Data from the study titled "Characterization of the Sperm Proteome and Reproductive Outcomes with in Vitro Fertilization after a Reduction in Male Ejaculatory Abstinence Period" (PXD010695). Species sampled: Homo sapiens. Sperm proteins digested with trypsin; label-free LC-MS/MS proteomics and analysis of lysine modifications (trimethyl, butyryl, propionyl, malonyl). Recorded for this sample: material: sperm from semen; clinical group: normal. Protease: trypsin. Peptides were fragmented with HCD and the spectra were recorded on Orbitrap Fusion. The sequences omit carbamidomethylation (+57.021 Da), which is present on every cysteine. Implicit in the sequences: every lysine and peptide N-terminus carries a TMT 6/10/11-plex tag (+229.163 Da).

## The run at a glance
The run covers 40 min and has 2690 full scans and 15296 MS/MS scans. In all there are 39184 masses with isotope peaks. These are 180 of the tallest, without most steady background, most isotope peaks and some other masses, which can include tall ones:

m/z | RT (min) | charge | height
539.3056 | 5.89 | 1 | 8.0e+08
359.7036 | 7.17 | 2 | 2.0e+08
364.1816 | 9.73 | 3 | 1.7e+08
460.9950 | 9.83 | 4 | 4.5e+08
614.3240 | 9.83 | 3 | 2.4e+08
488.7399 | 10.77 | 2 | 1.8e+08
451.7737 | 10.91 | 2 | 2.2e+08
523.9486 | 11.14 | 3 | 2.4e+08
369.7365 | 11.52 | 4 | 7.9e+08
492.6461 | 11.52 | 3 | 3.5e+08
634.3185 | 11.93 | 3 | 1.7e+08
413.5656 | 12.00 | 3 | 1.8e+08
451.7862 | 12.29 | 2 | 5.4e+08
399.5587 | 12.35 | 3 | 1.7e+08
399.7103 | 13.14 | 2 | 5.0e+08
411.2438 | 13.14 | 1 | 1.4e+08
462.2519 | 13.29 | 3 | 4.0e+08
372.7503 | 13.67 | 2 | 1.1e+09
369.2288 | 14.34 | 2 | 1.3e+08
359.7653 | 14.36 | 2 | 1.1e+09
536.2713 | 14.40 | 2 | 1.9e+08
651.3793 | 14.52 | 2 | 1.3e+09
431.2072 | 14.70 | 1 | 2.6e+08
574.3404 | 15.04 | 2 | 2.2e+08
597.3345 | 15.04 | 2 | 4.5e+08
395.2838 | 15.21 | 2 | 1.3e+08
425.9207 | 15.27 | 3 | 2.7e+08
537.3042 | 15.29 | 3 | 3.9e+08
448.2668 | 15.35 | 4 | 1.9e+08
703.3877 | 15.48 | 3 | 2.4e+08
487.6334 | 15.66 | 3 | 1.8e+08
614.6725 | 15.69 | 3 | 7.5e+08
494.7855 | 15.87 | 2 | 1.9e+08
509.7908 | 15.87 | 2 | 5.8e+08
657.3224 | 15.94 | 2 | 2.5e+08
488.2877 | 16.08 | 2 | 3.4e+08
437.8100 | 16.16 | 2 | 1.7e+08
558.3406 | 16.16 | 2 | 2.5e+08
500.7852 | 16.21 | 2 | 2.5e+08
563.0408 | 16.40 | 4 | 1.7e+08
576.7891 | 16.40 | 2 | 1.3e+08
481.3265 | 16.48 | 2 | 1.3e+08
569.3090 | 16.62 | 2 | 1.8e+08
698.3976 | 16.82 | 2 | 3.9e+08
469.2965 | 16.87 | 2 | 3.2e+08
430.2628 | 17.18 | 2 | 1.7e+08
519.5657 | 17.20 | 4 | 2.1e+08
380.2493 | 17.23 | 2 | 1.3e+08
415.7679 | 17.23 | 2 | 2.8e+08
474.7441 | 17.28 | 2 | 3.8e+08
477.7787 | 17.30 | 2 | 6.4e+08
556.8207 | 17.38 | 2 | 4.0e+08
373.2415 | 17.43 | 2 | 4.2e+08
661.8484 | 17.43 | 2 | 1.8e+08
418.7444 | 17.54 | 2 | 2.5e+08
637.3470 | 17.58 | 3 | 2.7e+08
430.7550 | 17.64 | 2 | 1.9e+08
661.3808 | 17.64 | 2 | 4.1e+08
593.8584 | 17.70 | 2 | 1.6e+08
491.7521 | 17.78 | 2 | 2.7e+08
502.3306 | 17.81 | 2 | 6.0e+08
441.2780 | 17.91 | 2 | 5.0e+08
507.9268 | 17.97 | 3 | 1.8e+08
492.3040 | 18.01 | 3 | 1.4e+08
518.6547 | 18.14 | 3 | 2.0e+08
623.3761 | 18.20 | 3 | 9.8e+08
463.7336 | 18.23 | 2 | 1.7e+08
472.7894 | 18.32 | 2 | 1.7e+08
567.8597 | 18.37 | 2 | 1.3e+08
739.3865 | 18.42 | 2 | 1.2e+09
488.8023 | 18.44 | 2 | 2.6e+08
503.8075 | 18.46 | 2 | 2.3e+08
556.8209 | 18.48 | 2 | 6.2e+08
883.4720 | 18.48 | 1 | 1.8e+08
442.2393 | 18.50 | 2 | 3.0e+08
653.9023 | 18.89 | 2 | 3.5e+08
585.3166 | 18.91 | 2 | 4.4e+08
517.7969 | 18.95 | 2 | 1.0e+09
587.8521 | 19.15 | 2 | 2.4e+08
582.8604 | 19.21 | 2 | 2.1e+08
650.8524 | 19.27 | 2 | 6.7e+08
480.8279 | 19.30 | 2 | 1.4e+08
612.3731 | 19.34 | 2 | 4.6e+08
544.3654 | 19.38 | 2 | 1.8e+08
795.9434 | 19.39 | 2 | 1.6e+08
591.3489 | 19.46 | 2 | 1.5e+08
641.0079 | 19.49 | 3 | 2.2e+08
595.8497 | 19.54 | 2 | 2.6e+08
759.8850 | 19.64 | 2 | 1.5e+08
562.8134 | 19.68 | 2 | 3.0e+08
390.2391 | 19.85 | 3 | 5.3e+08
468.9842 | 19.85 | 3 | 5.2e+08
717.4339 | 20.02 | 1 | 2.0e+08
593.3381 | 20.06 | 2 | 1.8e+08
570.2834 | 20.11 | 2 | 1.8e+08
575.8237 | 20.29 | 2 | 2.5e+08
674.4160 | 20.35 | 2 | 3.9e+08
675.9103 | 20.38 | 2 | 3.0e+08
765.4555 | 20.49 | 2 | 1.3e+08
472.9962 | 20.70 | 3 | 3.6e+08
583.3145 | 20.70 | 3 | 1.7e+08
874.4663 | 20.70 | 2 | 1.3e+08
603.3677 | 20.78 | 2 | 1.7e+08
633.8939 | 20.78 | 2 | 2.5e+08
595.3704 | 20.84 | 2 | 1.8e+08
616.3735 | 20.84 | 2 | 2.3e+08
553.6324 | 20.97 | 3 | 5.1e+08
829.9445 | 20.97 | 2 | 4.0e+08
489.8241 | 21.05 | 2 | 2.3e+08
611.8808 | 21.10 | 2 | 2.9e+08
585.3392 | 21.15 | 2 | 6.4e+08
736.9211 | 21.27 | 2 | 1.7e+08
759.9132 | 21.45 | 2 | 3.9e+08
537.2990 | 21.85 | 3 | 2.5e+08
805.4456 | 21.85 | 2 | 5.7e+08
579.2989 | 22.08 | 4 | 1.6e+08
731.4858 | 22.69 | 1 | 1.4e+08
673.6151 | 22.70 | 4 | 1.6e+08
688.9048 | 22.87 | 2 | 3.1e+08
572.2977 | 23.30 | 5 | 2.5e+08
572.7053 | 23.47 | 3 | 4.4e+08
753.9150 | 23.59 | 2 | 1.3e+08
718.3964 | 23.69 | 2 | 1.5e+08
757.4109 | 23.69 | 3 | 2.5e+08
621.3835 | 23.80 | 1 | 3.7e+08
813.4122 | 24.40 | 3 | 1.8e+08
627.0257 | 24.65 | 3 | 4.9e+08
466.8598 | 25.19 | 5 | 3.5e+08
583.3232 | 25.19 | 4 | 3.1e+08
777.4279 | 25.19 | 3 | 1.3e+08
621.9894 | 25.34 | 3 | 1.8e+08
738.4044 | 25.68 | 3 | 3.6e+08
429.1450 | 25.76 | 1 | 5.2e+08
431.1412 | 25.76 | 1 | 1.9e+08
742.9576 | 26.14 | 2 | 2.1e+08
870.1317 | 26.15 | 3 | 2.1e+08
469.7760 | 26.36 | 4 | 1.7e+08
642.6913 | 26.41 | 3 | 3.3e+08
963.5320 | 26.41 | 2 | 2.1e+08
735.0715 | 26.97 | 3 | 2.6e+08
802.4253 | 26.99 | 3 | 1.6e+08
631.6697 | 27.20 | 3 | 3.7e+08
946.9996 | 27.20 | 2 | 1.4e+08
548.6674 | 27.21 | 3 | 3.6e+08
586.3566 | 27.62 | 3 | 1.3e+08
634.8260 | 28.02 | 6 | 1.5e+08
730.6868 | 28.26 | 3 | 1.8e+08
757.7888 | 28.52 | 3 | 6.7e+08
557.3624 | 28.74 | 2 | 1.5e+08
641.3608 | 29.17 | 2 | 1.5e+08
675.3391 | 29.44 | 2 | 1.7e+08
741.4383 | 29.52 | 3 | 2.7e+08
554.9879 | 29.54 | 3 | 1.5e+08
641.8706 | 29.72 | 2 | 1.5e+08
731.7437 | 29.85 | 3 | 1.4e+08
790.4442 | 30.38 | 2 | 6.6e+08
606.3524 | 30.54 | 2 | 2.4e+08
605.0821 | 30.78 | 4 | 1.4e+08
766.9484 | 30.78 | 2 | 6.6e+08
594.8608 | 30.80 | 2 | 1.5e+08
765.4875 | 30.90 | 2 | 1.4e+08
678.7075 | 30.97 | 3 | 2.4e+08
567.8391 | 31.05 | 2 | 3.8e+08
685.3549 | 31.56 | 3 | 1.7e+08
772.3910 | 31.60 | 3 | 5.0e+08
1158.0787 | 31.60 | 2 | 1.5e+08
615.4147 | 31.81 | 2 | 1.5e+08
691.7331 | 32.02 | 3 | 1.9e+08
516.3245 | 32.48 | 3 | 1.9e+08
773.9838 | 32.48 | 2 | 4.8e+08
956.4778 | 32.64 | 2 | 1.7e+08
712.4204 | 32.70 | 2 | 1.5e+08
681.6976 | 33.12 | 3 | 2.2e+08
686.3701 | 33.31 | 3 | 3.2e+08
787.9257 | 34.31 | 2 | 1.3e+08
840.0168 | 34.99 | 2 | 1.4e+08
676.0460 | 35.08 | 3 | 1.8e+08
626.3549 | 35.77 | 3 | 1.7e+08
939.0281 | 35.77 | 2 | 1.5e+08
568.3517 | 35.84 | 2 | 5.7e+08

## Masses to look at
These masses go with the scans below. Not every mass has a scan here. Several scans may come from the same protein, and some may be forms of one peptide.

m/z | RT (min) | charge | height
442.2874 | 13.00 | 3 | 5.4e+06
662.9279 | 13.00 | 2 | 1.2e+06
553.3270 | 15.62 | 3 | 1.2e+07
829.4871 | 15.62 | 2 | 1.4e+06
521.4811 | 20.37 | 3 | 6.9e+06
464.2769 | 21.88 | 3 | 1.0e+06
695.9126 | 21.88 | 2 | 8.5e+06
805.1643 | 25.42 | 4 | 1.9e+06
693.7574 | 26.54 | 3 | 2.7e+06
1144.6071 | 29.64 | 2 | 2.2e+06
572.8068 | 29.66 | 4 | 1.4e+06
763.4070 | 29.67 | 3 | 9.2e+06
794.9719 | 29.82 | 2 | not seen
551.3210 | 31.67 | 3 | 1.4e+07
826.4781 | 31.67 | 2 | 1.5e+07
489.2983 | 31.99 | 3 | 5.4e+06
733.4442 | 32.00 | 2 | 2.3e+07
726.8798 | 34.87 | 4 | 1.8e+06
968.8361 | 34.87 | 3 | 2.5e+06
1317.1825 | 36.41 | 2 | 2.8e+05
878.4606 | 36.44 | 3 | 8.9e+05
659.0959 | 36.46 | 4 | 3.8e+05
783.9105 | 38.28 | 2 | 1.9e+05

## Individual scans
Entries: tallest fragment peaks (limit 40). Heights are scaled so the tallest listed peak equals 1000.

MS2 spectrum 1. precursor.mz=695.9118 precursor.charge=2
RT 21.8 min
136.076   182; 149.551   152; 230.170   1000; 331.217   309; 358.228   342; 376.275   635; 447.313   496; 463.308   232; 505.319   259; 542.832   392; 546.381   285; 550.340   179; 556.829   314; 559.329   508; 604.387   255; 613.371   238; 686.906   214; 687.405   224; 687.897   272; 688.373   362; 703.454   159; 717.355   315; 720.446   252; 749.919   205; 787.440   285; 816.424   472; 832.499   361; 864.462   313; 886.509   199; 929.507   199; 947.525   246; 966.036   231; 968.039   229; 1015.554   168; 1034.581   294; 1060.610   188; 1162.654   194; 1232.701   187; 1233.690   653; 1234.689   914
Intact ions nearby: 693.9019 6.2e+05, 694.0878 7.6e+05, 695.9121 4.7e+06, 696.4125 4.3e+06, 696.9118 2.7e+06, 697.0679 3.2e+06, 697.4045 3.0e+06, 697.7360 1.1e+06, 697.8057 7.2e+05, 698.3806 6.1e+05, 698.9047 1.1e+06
Assignments: y1 = 376.275, y2 = 505.319, y3 = 604.387, y4 = 703.454, y5 = 832.499, y6 = 947.525, y7 = 1060.610, b1 = 331.217, b3 = 559.329, b4 = 688.373, b5 = 787.440, b6 = 886.509, b7 = 1015.554, y6-H2O = 929.507, parent-H2O^2 = 686.906, parent-NH3^2 = 687.405, tag ion = 230.170
Ranking:
1. TIDEVVEK (confidence 99%)
Source protein: Presequence protease, mitochondrial (PITRM1, Q5JRX3)

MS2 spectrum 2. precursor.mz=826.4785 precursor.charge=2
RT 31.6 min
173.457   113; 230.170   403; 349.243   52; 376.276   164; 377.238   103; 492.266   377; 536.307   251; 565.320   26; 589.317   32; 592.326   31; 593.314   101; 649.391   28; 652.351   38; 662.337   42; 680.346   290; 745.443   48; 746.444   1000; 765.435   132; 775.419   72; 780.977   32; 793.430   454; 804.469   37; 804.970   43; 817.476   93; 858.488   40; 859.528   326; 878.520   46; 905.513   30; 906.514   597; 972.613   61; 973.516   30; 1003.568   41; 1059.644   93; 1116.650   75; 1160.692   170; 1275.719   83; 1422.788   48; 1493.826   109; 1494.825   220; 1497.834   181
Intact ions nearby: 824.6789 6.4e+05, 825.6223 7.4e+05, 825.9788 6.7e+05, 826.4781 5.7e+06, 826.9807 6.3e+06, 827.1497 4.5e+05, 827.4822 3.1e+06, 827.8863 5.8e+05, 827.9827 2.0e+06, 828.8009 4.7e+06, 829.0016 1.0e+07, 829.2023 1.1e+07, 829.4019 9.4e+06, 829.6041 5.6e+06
Assignments: y1 = 376.276, y2 = 536.307, y3 = 649.391, y4 = 746.444, y5 = 859.528, y6 = 972.613, y7 = 1059.644, y8 = 1160.692, y9 = 1275.719, b1 = 377.238, b2 = 492.266, b3 = 593.314, b4 = 680.346, b5 = 793.430, b6 = 906.514, b7 = 1003.568, b8 = 1116.650, b4-H2O = 662.337, b5-H2O = 775.419, a1 = 349.243, a3 = 565.320, a4 = 652.351, a5 = 765.435, a6 = 878.520, parent-H2O^2 = 817.476, tag ion = 230.170
Ranking:
1. FDTSILPICK (confidence 99%)
Source protein: Testican-3 (SPOCK3, Q9BQ16) (or a close relative)

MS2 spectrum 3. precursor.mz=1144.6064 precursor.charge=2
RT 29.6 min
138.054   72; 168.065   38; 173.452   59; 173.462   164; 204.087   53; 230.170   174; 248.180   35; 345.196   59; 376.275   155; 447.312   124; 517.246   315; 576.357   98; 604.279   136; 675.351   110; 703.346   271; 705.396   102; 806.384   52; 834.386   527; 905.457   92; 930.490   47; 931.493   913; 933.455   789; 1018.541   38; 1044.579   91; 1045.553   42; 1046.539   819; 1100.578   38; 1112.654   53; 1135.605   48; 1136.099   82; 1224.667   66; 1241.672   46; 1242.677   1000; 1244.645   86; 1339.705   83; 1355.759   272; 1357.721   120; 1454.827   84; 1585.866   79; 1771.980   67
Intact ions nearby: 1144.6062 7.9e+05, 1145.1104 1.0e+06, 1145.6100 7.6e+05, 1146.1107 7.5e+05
Assignments: y1 = 376.275, y2 = 447.312, y3 = 576.357, y4 = 705.396, y6 = 931.493, y7 = 1044.579, y9 = 1242.677, y10 = 1355.759, y11 = 1454.827, y12 = 1585.866, y14 = 1771.980, b1 = 345.196, b3 = 517.246, b4 = 604.279, b5 = 703.346, b6 = 834.386, b7 = 933.455, b8 = 1046.539, b10 = 1244.645, b11 = 1357.721, y9-H2O = 1224.667, b11-H2O = 1339.705, a5 = 675.351, a7 = 905.457, a8 = 1018.541, parent-H2O^2 = 1135.605, parent-NH3^2 = 1136.099, tag ion = 230.170
Ranking:
1. DGDSVMVLPTIPEEEAK (confidence 99%)
Source protein: Peroxiredoxin-6 (PRDX6, P30041)

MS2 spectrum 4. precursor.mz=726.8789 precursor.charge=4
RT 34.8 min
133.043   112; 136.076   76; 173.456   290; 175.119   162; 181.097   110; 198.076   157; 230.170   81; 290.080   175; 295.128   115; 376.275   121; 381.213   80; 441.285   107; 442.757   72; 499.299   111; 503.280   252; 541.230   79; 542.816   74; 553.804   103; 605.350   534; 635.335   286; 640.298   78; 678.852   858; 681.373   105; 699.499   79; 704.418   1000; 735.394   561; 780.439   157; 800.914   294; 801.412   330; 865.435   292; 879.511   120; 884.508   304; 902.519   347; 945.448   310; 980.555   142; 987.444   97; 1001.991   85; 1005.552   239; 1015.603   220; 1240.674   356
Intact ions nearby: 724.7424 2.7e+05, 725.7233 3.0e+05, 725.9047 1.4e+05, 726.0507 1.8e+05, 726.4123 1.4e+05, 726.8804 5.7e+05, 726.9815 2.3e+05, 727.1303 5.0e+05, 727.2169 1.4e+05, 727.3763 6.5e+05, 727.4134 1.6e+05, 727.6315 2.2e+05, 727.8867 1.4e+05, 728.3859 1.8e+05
Assignments: y1 = 175.119, y7 = 1005.552, y7^2 = 503.280, y8^2 = 553.804, y9^2 = 635.335, y10^2 = 678.852, y11^2 = 735.394, y12^2 = 800.914, y13^2 = 865.435, y14^2 = 945.448, y15^2 = 1001.991, b3 = 605.350, b4 = 704.418, b6 = 902.519, b7 = 1015.603, b6-H2O = 884.508, internal-CE = 290.080, immonium C(cam) = 133.043, immonium Y = 136.076, tag ion = 230.170, y12^2 iso1 = 801.412
Ranking:
1. FIDVPTLCEMLSYTPSSSKDR (confidence 99%)
Source protein: Mannose-6-phosphate isomerase (MPI, P34949)

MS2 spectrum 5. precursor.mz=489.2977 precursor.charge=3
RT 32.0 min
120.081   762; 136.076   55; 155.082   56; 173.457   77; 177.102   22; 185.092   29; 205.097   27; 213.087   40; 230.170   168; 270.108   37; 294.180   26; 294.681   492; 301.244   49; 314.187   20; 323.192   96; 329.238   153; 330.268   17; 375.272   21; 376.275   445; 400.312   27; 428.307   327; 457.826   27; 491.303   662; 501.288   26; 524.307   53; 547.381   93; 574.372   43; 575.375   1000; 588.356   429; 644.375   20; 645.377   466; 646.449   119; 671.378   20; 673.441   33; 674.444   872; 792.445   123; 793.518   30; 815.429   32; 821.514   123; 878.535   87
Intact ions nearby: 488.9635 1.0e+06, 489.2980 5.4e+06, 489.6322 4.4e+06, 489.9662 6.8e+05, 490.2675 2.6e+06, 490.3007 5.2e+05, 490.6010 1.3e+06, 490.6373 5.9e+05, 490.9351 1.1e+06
Assignments: y1 = 376.275, y2 = 491.303, y3 = 588.356, y3^2 = 294.681, y4 = 645.377, y4^2 = 323.192, y5 = 792.445, b1 = 329.238, b2 = 428.307, b3 = 575.375, b4 = 674.444, b5 = 821.514, b6 = 878.535, y4-H2O^2 = 314.187, a1 = 301.244, a2 = 400.312, a3 = 547.381, a4 = 646.449, a5 = 793.518, internal-GP = 155.082, internal-FG-CO = 177.102, internal-PD-CO = 185.092, internal-FG = 205.097, internal-PD = 213.087, internal-GPD = 270.108, immonium F = 120.081, tag ion = 230.170
Ranking:
1. VVFVFGPDK (confidence 99%)
Source protein: Peroxiredoxin-6 (PRDX6, P30041)

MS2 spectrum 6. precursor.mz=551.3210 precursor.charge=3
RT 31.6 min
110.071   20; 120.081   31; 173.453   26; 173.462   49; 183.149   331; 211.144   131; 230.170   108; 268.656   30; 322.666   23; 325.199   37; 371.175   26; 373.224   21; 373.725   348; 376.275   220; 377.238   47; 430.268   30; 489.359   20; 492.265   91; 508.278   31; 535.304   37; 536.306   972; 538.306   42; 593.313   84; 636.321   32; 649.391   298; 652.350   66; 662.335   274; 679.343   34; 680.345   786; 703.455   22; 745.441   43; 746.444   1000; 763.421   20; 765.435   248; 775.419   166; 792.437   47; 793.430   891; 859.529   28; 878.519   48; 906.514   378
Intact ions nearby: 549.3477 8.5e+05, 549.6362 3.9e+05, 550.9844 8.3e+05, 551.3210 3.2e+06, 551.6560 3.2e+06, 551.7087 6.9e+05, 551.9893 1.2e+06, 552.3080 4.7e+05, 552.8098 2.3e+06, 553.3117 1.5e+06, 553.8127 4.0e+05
Same neutral mass as scan 2, at another charge and at about the same time. Shared peaks include scan 2's b4, b5, b6, y1, y2, y3, y4 and y5.
Assignments: y1 = 376.275, y2 = 536.306, y2^2 = 268.656, y3 = 649.391, y3^2 = 325.199, y4 = 746.444, y4^2 = 373.725, y5 = 859.529, y5^2 = 430.268, b1 = 377.238, b2 = 492.265, b3 = 593.313, b4 = 680.345, b5 = 793.430, b6 = 906.514, b4-H2O = 662.335, b5-H2O = 775.419, a4 = 652.350, a5 = 765.435, a6 = 878.519, internal-LP-CO = 183.149, internal-LP = 211.144, internal-PIC = 371.175, immonium F = 120.081, tag ion = 230.170
Ranking:
1. FDTSILPICK (confidence 99%)
Source protein: Testican-3 (SPOCK3, Q9BQ16) (or a close relative)

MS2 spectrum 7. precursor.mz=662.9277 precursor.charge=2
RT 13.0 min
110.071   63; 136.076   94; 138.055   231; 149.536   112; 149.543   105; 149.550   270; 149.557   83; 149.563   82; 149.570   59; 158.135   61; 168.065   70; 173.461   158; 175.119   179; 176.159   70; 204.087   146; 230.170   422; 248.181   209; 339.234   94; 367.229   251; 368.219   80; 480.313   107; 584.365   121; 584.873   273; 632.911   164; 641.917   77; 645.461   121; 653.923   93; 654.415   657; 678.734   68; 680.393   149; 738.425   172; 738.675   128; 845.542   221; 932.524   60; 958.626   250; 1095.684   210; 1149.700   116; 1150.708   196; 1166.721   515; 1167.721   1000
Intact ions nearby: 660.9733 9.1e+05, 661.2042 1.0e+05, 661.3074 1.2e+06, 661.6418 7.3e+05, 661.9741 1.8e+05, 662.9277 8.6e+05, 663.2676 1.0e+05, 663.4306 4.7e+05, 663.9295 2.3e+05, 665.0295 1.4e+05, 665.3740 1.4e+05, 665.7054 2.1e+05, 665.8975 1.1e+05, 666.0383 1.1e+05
Assignments: y1 = 175.119, y3 = 645.461, y5 = 845.542, y6 = 958.626, b1 = 367.229, b2 = 480.313, b4 = 680.393, a1 = 339.234, parent-H2O^2 = 653.923, parent-NH3^2 = 654.415, immonium H = 110.071, tag ion = 230.170
Ranking:
1. HLAEIKR (confidence 98%)
Source protein: Tumor protein D52 (TPD52, P55327)

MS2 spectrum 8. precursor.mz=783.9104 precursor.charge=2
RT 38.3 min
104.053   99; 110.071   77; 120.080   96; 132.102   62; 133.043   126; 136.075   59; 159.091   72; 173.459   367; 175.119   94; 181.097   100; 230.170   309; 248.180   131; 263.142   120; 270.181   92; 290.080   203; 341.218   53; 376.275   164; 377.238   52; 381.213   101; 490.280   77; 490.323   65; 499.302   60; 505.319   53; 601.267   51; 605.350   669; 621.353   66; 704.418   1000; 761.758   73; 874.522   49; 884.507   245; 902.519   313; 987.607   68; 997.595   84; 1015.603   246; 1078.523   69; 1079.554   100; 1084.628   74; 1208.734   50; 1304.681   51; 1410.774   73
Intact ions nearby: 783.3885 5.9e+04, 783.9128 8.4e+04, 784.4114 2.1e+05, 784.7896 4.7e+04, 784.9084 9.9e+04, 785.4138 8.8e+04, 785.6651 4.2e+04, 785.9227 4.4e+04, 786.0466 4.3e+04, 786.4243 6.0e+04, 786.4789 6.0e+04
Against scan 4, this peptide measures about 1337.68 Da lighter. The peaks in common include scan 4's b3, b4, b6 and b7.
Assignments: y1 = 132.102, y2 = 263.142, b1 = 377.238, b2 = 490.323, b3 = 605.350, b4 = 704.418, b6 = 902.519, b7 = 1015.603, b9 = 1304.681, b6-H2O = 884.507, b7-H2O = 997.595, a6 = 874.522, a7 = 987.607, internal-CE = 290.080, internal-PTLCE = 601.267, immonium M = 104.053, immonium F = 120.080, immonium C(cam) = 133.043, tag ion = 230.170
Ranking:
1. FIDVPTLCEML (confidence 99%)
Source protein: Mannose-6-phosphate isomerase (MPI, P34949)

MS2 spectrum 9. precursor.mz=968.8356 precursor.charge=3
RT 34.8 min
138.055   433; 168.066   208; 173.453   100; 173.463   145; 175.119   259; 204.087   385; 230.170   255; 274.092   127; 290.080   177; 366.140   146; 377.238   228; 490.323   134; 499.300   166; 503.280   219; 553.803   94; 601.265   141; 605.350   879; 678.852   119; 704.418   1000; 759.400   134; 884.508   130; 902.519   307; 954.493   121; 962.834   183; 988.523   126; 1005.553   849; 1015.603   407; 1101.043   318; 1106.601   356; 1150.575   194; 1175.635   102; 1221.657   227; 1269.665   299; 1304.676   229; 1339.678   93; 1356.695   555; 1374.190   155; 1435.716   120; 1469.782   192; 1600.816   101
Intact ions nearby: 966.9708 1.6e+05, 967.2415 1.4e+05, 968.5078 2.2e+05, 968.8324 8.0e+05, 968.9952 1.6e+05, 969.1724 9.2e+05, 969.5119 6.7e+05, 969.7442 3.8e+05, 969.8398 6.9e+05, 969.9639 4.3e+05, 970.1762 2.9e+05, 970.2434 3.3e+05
Same neutral mass as scan 4, in a different charge state and at about the same time. Shared peaks include that scan's b4, b6, b7, y1, y7, y7^2, y8^2 and y10^2.
Assignments: y1 = 175.119, y7 = 1005.553, y7^2 = 503.280, y8 = 1106.601, y8^2 = 553.803, y9 = 1269.665, y10 = 1356.695, y10^2 = 678.852, y11 = 1469.782, y12 = 1600.816, y17^2 = 1101.043, y18^2 = 1150.575, b1 = 377.238, b2 = 490.323, b3 = 605.350, b4 = 704.418, b6 = 902.519, b7 = 1015.603, b8 = 1175.635, b9 = 1304.676, b10 = 1435.716, y7-NH3 = 988.523, y10-NH3 = 1339.678, b6-H2O = 884.508, parent-H2O^3 = 962.834, internal-CE = 290.080, internal-PTLCE = 601.265, tag ion = 230.170
Ranking:
1. FIDVPTLCEMLSYTPSSSKDR (confidence 99%)
Source protein: Mannose-6-phosphate isomerase (MPI, P34949)

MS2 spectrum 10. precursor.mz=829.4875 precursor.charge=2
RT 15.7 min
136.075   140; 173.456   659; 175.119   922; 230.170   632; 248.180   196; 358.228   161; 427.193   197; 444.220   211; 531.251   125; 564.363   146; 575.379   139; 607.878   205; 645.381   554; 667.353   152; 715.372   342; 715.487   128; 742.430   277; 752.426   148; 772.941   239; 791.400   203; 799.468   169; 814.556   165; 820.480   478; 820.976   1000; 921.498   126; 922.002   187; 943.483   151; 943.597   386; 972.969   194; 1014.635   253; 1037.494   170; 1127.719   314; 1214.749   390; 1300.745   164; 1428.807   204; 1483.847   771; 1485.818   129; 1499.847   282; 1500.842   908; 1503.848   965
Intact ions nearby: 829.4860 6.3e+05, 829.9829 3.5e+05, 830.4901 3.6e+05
Assignments: y1 = 175.119, y4 = 444.220, y5 = 531.251, y7 = 715.372, y9 = 943.483, y10 = 1300.745, b1 = 358.228, b2 = 715.487, b3 = 814.556, b4 = 943.597, b5 = 1014.635, b6 = 1127.719, b6^2 = 564.363, b7 = 1214.749, b7^2 = 607.878, b10 = 1483.847, b10^2 = 742.430, y4-NH3 = 427.193, parent-H2O^2 = 820.480, parent-NH3^2 = 820.976, tag ion = 230.170
Ranking:
1. QKVEALSPGDR (confidence 99%)
Source protein: Presequence protease, mitochondrial (PITRM1, Q5JRX3)

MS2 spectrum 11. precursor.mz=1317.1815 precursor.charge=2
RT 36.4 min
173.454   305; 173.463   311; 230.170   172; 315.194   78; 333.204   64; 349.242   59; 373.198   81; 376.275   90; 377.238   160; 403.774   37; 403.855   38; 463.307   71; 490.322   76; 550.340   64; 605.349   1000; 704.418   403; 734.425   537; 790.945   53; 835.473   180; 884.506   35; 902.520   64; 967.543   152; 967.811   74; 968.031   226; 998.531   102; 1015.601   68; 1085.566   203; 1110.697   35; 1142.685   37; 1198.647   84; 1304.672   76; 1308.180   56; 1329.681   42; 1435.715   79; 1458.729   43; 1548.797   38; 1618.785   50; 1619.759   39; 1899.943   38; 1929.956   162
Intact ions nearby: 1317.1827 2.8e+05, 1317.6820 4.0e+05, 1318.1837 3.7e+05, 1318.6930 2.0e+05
Compared with scan 9, the neutral mass is about 271.14 Da lighter. Recurring here: that scan's b1, b2, b3, b4, b6, b7, b9 and b10. Shifted by that mass: that scan's y7 to 734.425 (y5 here), y8 to 835.473 (y6 here), y9 to 998.531 (y7 here), y10 to 1085.566 (y8 here), y11 to 1198.647 (y9 here).
Assignments: y1 = 376.275, y2 = 463.307, y3 = 550.340, y5 = 734.425, y6 = 835.473, y7 = 998.531, y8 = 1085.566, y9 = 1198.647, y10 = 1329.681, y11 = 1458.729, y15 = 1929.956, b1 = 377.238, b2 = 490.322, b3 = 605.349, b4 = 704.418, b6 = 902.520, b7 = 1015.601, b9 = 1304.672, b10 = 1435.715, b11 = 1548.797, b14 = 1899.943, b6-H2O = 884.506, a1 = 349.242, parent-H2O^2 = 1308.180, tag ion = 230.170
Ranking:
1. FIDVPTLCEMLSYTPSSSK (confidence 99%)
Source protein: Mannose-6-phosphate isomerase (MPI, P34949)

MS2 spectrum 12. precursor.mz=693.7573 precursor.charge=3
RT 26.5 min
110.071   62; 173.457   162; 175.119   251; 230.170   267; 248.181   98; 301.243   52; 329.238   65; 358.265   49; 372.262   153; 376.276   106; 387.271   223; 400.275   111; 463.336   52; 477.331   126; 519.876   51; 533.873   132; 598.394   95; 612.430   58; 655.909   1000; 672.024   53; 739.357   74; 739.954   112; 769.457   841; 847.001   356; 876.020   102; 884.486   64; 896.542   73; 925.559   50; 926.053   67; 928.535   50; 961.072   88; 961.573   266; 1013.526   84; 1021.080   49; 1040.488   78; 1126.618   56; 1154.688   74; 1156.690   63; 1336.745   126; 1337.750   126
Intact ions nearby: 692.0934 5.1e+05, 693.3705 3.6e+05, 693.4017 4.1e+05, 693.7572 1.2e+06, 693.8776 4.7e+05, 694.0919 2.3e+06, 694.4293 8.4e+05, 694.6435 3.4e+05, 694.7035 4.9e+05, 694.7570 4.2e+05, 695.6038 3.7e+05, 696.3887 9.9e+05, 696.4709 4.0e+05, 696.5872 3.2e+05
Assignments: y1 = 175.119, y3 = 387.271, y7 = 769.457, y8 = 884.486, y9 = 1013.526, y10 = 1126.618, y12 = 1336.745, y14^2 = 876.020, b1 = 329.238, b3^2 = 372.262, b5^2 = 477.331, b6^2 = 533.873, b7^2 = 598.394, b8^2 = 655.909, b10^2 = 739.954, b12^2 = 847.001, b13^2 = 896.542, a1 = 301.243, a2 = 358.265, tag ion = 230.170, y12 iso1 = 1337.750
Ranking:
1. VGKPLIEDPAVDVIR (confidence 99%)
Source protein: Coiled-coil domain-containing protein 180 (CCDC180, Q9P1Z9)
Further peaks fit a co-eluting peptide: VALVNDSLSDVTSTTSSR [z=3] - b2 = 400.275, b4 = 612.430, y7 = 739.357, b7 = 928.535, y10 = 1040.488

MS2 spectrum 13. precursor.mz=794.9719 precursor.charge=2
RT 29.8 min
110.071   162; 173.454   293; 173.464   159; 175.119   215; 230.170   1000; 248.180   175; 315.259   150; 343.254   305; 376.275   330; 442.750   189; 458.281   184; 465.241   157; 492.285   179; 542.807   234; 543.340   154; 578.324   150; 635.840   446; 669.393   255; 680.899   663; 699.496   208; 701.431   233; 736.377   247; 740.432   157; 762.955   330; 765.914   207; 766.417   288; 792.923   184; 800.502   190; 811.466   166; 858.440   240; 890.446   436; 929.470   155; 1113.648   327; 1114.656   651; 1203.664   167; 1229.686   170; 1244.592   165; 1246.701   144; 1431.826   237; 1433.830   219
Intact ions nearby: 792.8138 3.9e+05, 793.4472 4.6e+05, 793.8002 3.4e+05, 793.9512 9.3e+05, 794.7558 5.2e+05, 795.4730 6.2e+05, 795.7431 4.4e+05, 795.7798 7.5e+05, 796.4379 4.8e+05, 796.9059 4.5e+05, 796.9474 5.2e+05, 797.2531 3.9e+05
Assignments: y4 = 699.496, y9 = 1246.701, b1 = 343.254, b3 = 543.340, b6 = 890.446, b8^2 = 680.899, a1 = 315.259, tag ion = 230.170
Ranking:
1. IAEMTDIKPI (confidence 98%)
Source protein: Presequence protease, mitochondrial (PITRM1, Q5JRX3)

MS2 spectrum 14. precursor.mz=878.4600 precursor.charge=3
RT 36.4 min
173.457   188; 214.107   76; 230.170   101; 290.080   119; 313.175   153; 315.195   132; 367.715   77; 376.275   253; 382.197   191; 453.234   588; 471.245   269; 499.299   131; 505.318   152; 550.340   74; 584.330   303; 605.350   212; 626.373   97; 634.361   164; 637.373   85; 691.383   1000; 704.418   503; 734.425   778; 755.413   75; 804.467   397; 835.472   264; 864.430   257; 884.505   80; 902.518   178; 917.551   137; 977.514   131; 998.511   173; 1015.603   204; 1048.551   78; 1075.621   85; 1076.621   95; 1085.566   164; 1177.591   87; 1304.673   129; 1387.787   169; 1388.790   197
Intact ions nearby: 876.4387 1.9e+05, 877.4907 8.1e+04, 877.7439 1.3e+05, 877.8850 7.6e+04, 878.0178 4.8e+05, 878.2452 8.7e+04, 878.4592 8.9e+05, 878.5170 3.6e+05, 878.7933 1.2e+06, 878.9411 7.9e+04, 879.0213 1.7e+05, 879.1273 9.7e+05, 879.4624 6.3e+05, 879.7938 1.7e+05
Same neutral mass as scan 11, at another charge and at about the same time. Recurring here: scan 11's b6, b7, b9, y1, y3, y5, y6 and y8.
Assignments: y1 = 376.275, y3 = 550.340, y4 = 637.373, y5 = 734.425, y5^2 = 367.715, y6 = 835.472, y8 = 1085.566, b3 = 605.350, b4 = 704.418, b6 = 902.518, b7 = 1015.603, b9 = 1304.673, b6-H2O = 884.505, tag ion = 230.170
Ranking:
1. FIDVPTLCEMLSYTPSSSK (confidence 99%)
Source protein: Mannose-6-phosphate isomerase (MPI, P34949)

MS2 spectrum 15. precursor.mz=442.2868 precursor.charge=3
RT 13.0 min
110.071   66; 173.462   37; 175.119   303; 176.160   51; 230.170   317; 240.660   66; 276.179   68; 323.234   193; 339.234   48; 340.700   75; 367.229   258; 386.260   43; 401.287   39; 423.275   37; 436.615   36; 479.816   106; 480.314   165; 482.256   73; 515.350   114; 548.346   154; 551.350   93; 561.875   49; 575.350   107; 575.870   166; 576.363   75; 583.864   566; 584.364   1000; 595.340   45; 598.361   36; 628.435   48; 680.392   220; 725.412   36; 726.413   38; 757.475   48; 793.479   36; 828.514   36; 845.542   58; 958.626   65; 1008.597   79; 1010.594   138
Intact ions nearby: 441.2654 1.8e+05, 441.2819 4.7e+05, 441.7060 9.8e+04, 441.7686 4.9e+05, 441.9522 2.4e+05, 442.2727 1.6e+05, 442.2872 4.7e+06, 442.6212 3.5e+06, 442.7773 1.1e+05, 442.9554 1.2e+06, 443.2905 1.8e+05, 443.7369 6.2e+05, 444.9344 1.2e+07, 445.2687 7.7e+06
Same neutral mass as scan 7, in a different charge state and at about the same time. Recurring here: scan 7's b1, b2, b4, y1, y5 and y6.
Assignments: y1 = 175.119, y3^2 = 323.234, y5 = 845.542, y5^2 = 423.275, y6 = 958.626, y6^2 = 479.816, b1 = 367.229, b2 = 480.314, b2^2 = 240.660, b3 = 551.350, b3^2 = 276.179, b4 = 680.392, b4^2 = 340.700, b5 = 793.479, b6^2 = 575.870, y2-NH3 = 515.350, y3-NH3 = 628.435, y4-NH3 = 757.475, y5-NH3 = 828.514, a1 = 339.234, parent-NH3^3 = 436.615, immonium H = 110.071, tag ion = 230.170
Ranking:
1. HLAEIKR (confidence 99%)
Source protein: Tumor protein D52 (TPD52, P55327)

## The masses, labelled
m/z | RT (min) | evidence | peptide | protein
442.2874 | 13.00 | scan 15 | HLAEIKR | TPD52
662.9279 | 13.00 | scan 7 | HLAEIKR | TPD52
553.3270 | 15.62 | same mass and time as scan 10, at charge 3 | QKVEALSPGDR | PITRM1
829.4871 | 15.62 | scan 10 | QKVEALSPGDR | PITRM1
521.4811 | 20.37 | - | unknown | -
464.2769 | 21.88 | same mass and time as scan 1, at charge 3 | TIDEVVEK | PITRM1
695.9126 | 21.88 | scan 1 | TIDEVVEK | PITRM1
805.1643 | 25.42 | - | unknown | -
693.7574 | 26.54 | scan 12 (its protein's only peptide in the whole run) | VGKPLIEDPAVDVIR | CCDC180 (rests on one peptide)
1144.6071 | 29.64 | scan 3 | DGDSVMVLPTIPEEEAK | PRDX6
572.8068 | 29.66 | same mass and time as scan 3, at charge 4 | DGDSVMVLPTIPEEEAK | PRDX6
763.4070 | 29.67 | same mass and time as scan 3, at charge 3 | DGDSVMVLPTIPEEEAK | PRDX6
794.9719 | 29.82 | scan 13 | IAEMTDIKPI | PITRM1
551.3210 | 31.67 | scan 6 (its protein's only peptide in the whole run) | FDTSILPICK | SPOCK3 (or a close relative) (rests on one peptide)
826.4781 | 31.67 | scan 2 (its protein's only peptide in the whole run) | FDTSILPICK | SPOCK3 (or a close relative) (rests on one peptide)
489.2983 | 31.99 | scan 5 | VVFVFGPDK | PRDX6
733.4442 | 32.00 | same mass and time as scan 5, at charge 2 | VVFVFGPDK | PRDX6
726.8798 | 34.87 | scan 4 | FIDVPTLCEMLSYTPSSSKDR | MPI
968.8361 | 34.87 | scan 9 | FIDVPTLCEMLSYTPSSSKDR | MPI
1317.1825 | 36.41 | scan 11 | FIDVPTLCEMLSYTPSSSK | MPI
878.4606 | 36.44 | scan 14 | FIDVPTLCEMLSYTPSSSK | MPI
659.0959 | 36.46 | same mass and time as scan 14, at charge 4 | FIDVPTLCEMLSYTPSSSK | MPI
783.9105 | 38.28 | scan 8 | FIDVPTLCEML | MPI

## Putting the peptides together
- Scans 1, 10 and 13: 3 peptides of Presequence protease, mitochondrial (PITRM1, Q5JRX3). These scans cover residues 411-418, 524-534 and 752-761 of its 1037 residues.
- Scans 3 and 5: 2 peptides of Peroxiredoxin-6 (PRDX6, P30041). These scans cover residues 133-141 and 183-199 of its 224 residues.
- Scans 4, 8, 9, 11 and 14: 3 peptides of Mannose-6-phosphate isomerase (MPI, P34949). These scans cover residues 302-322 of its 423 residues.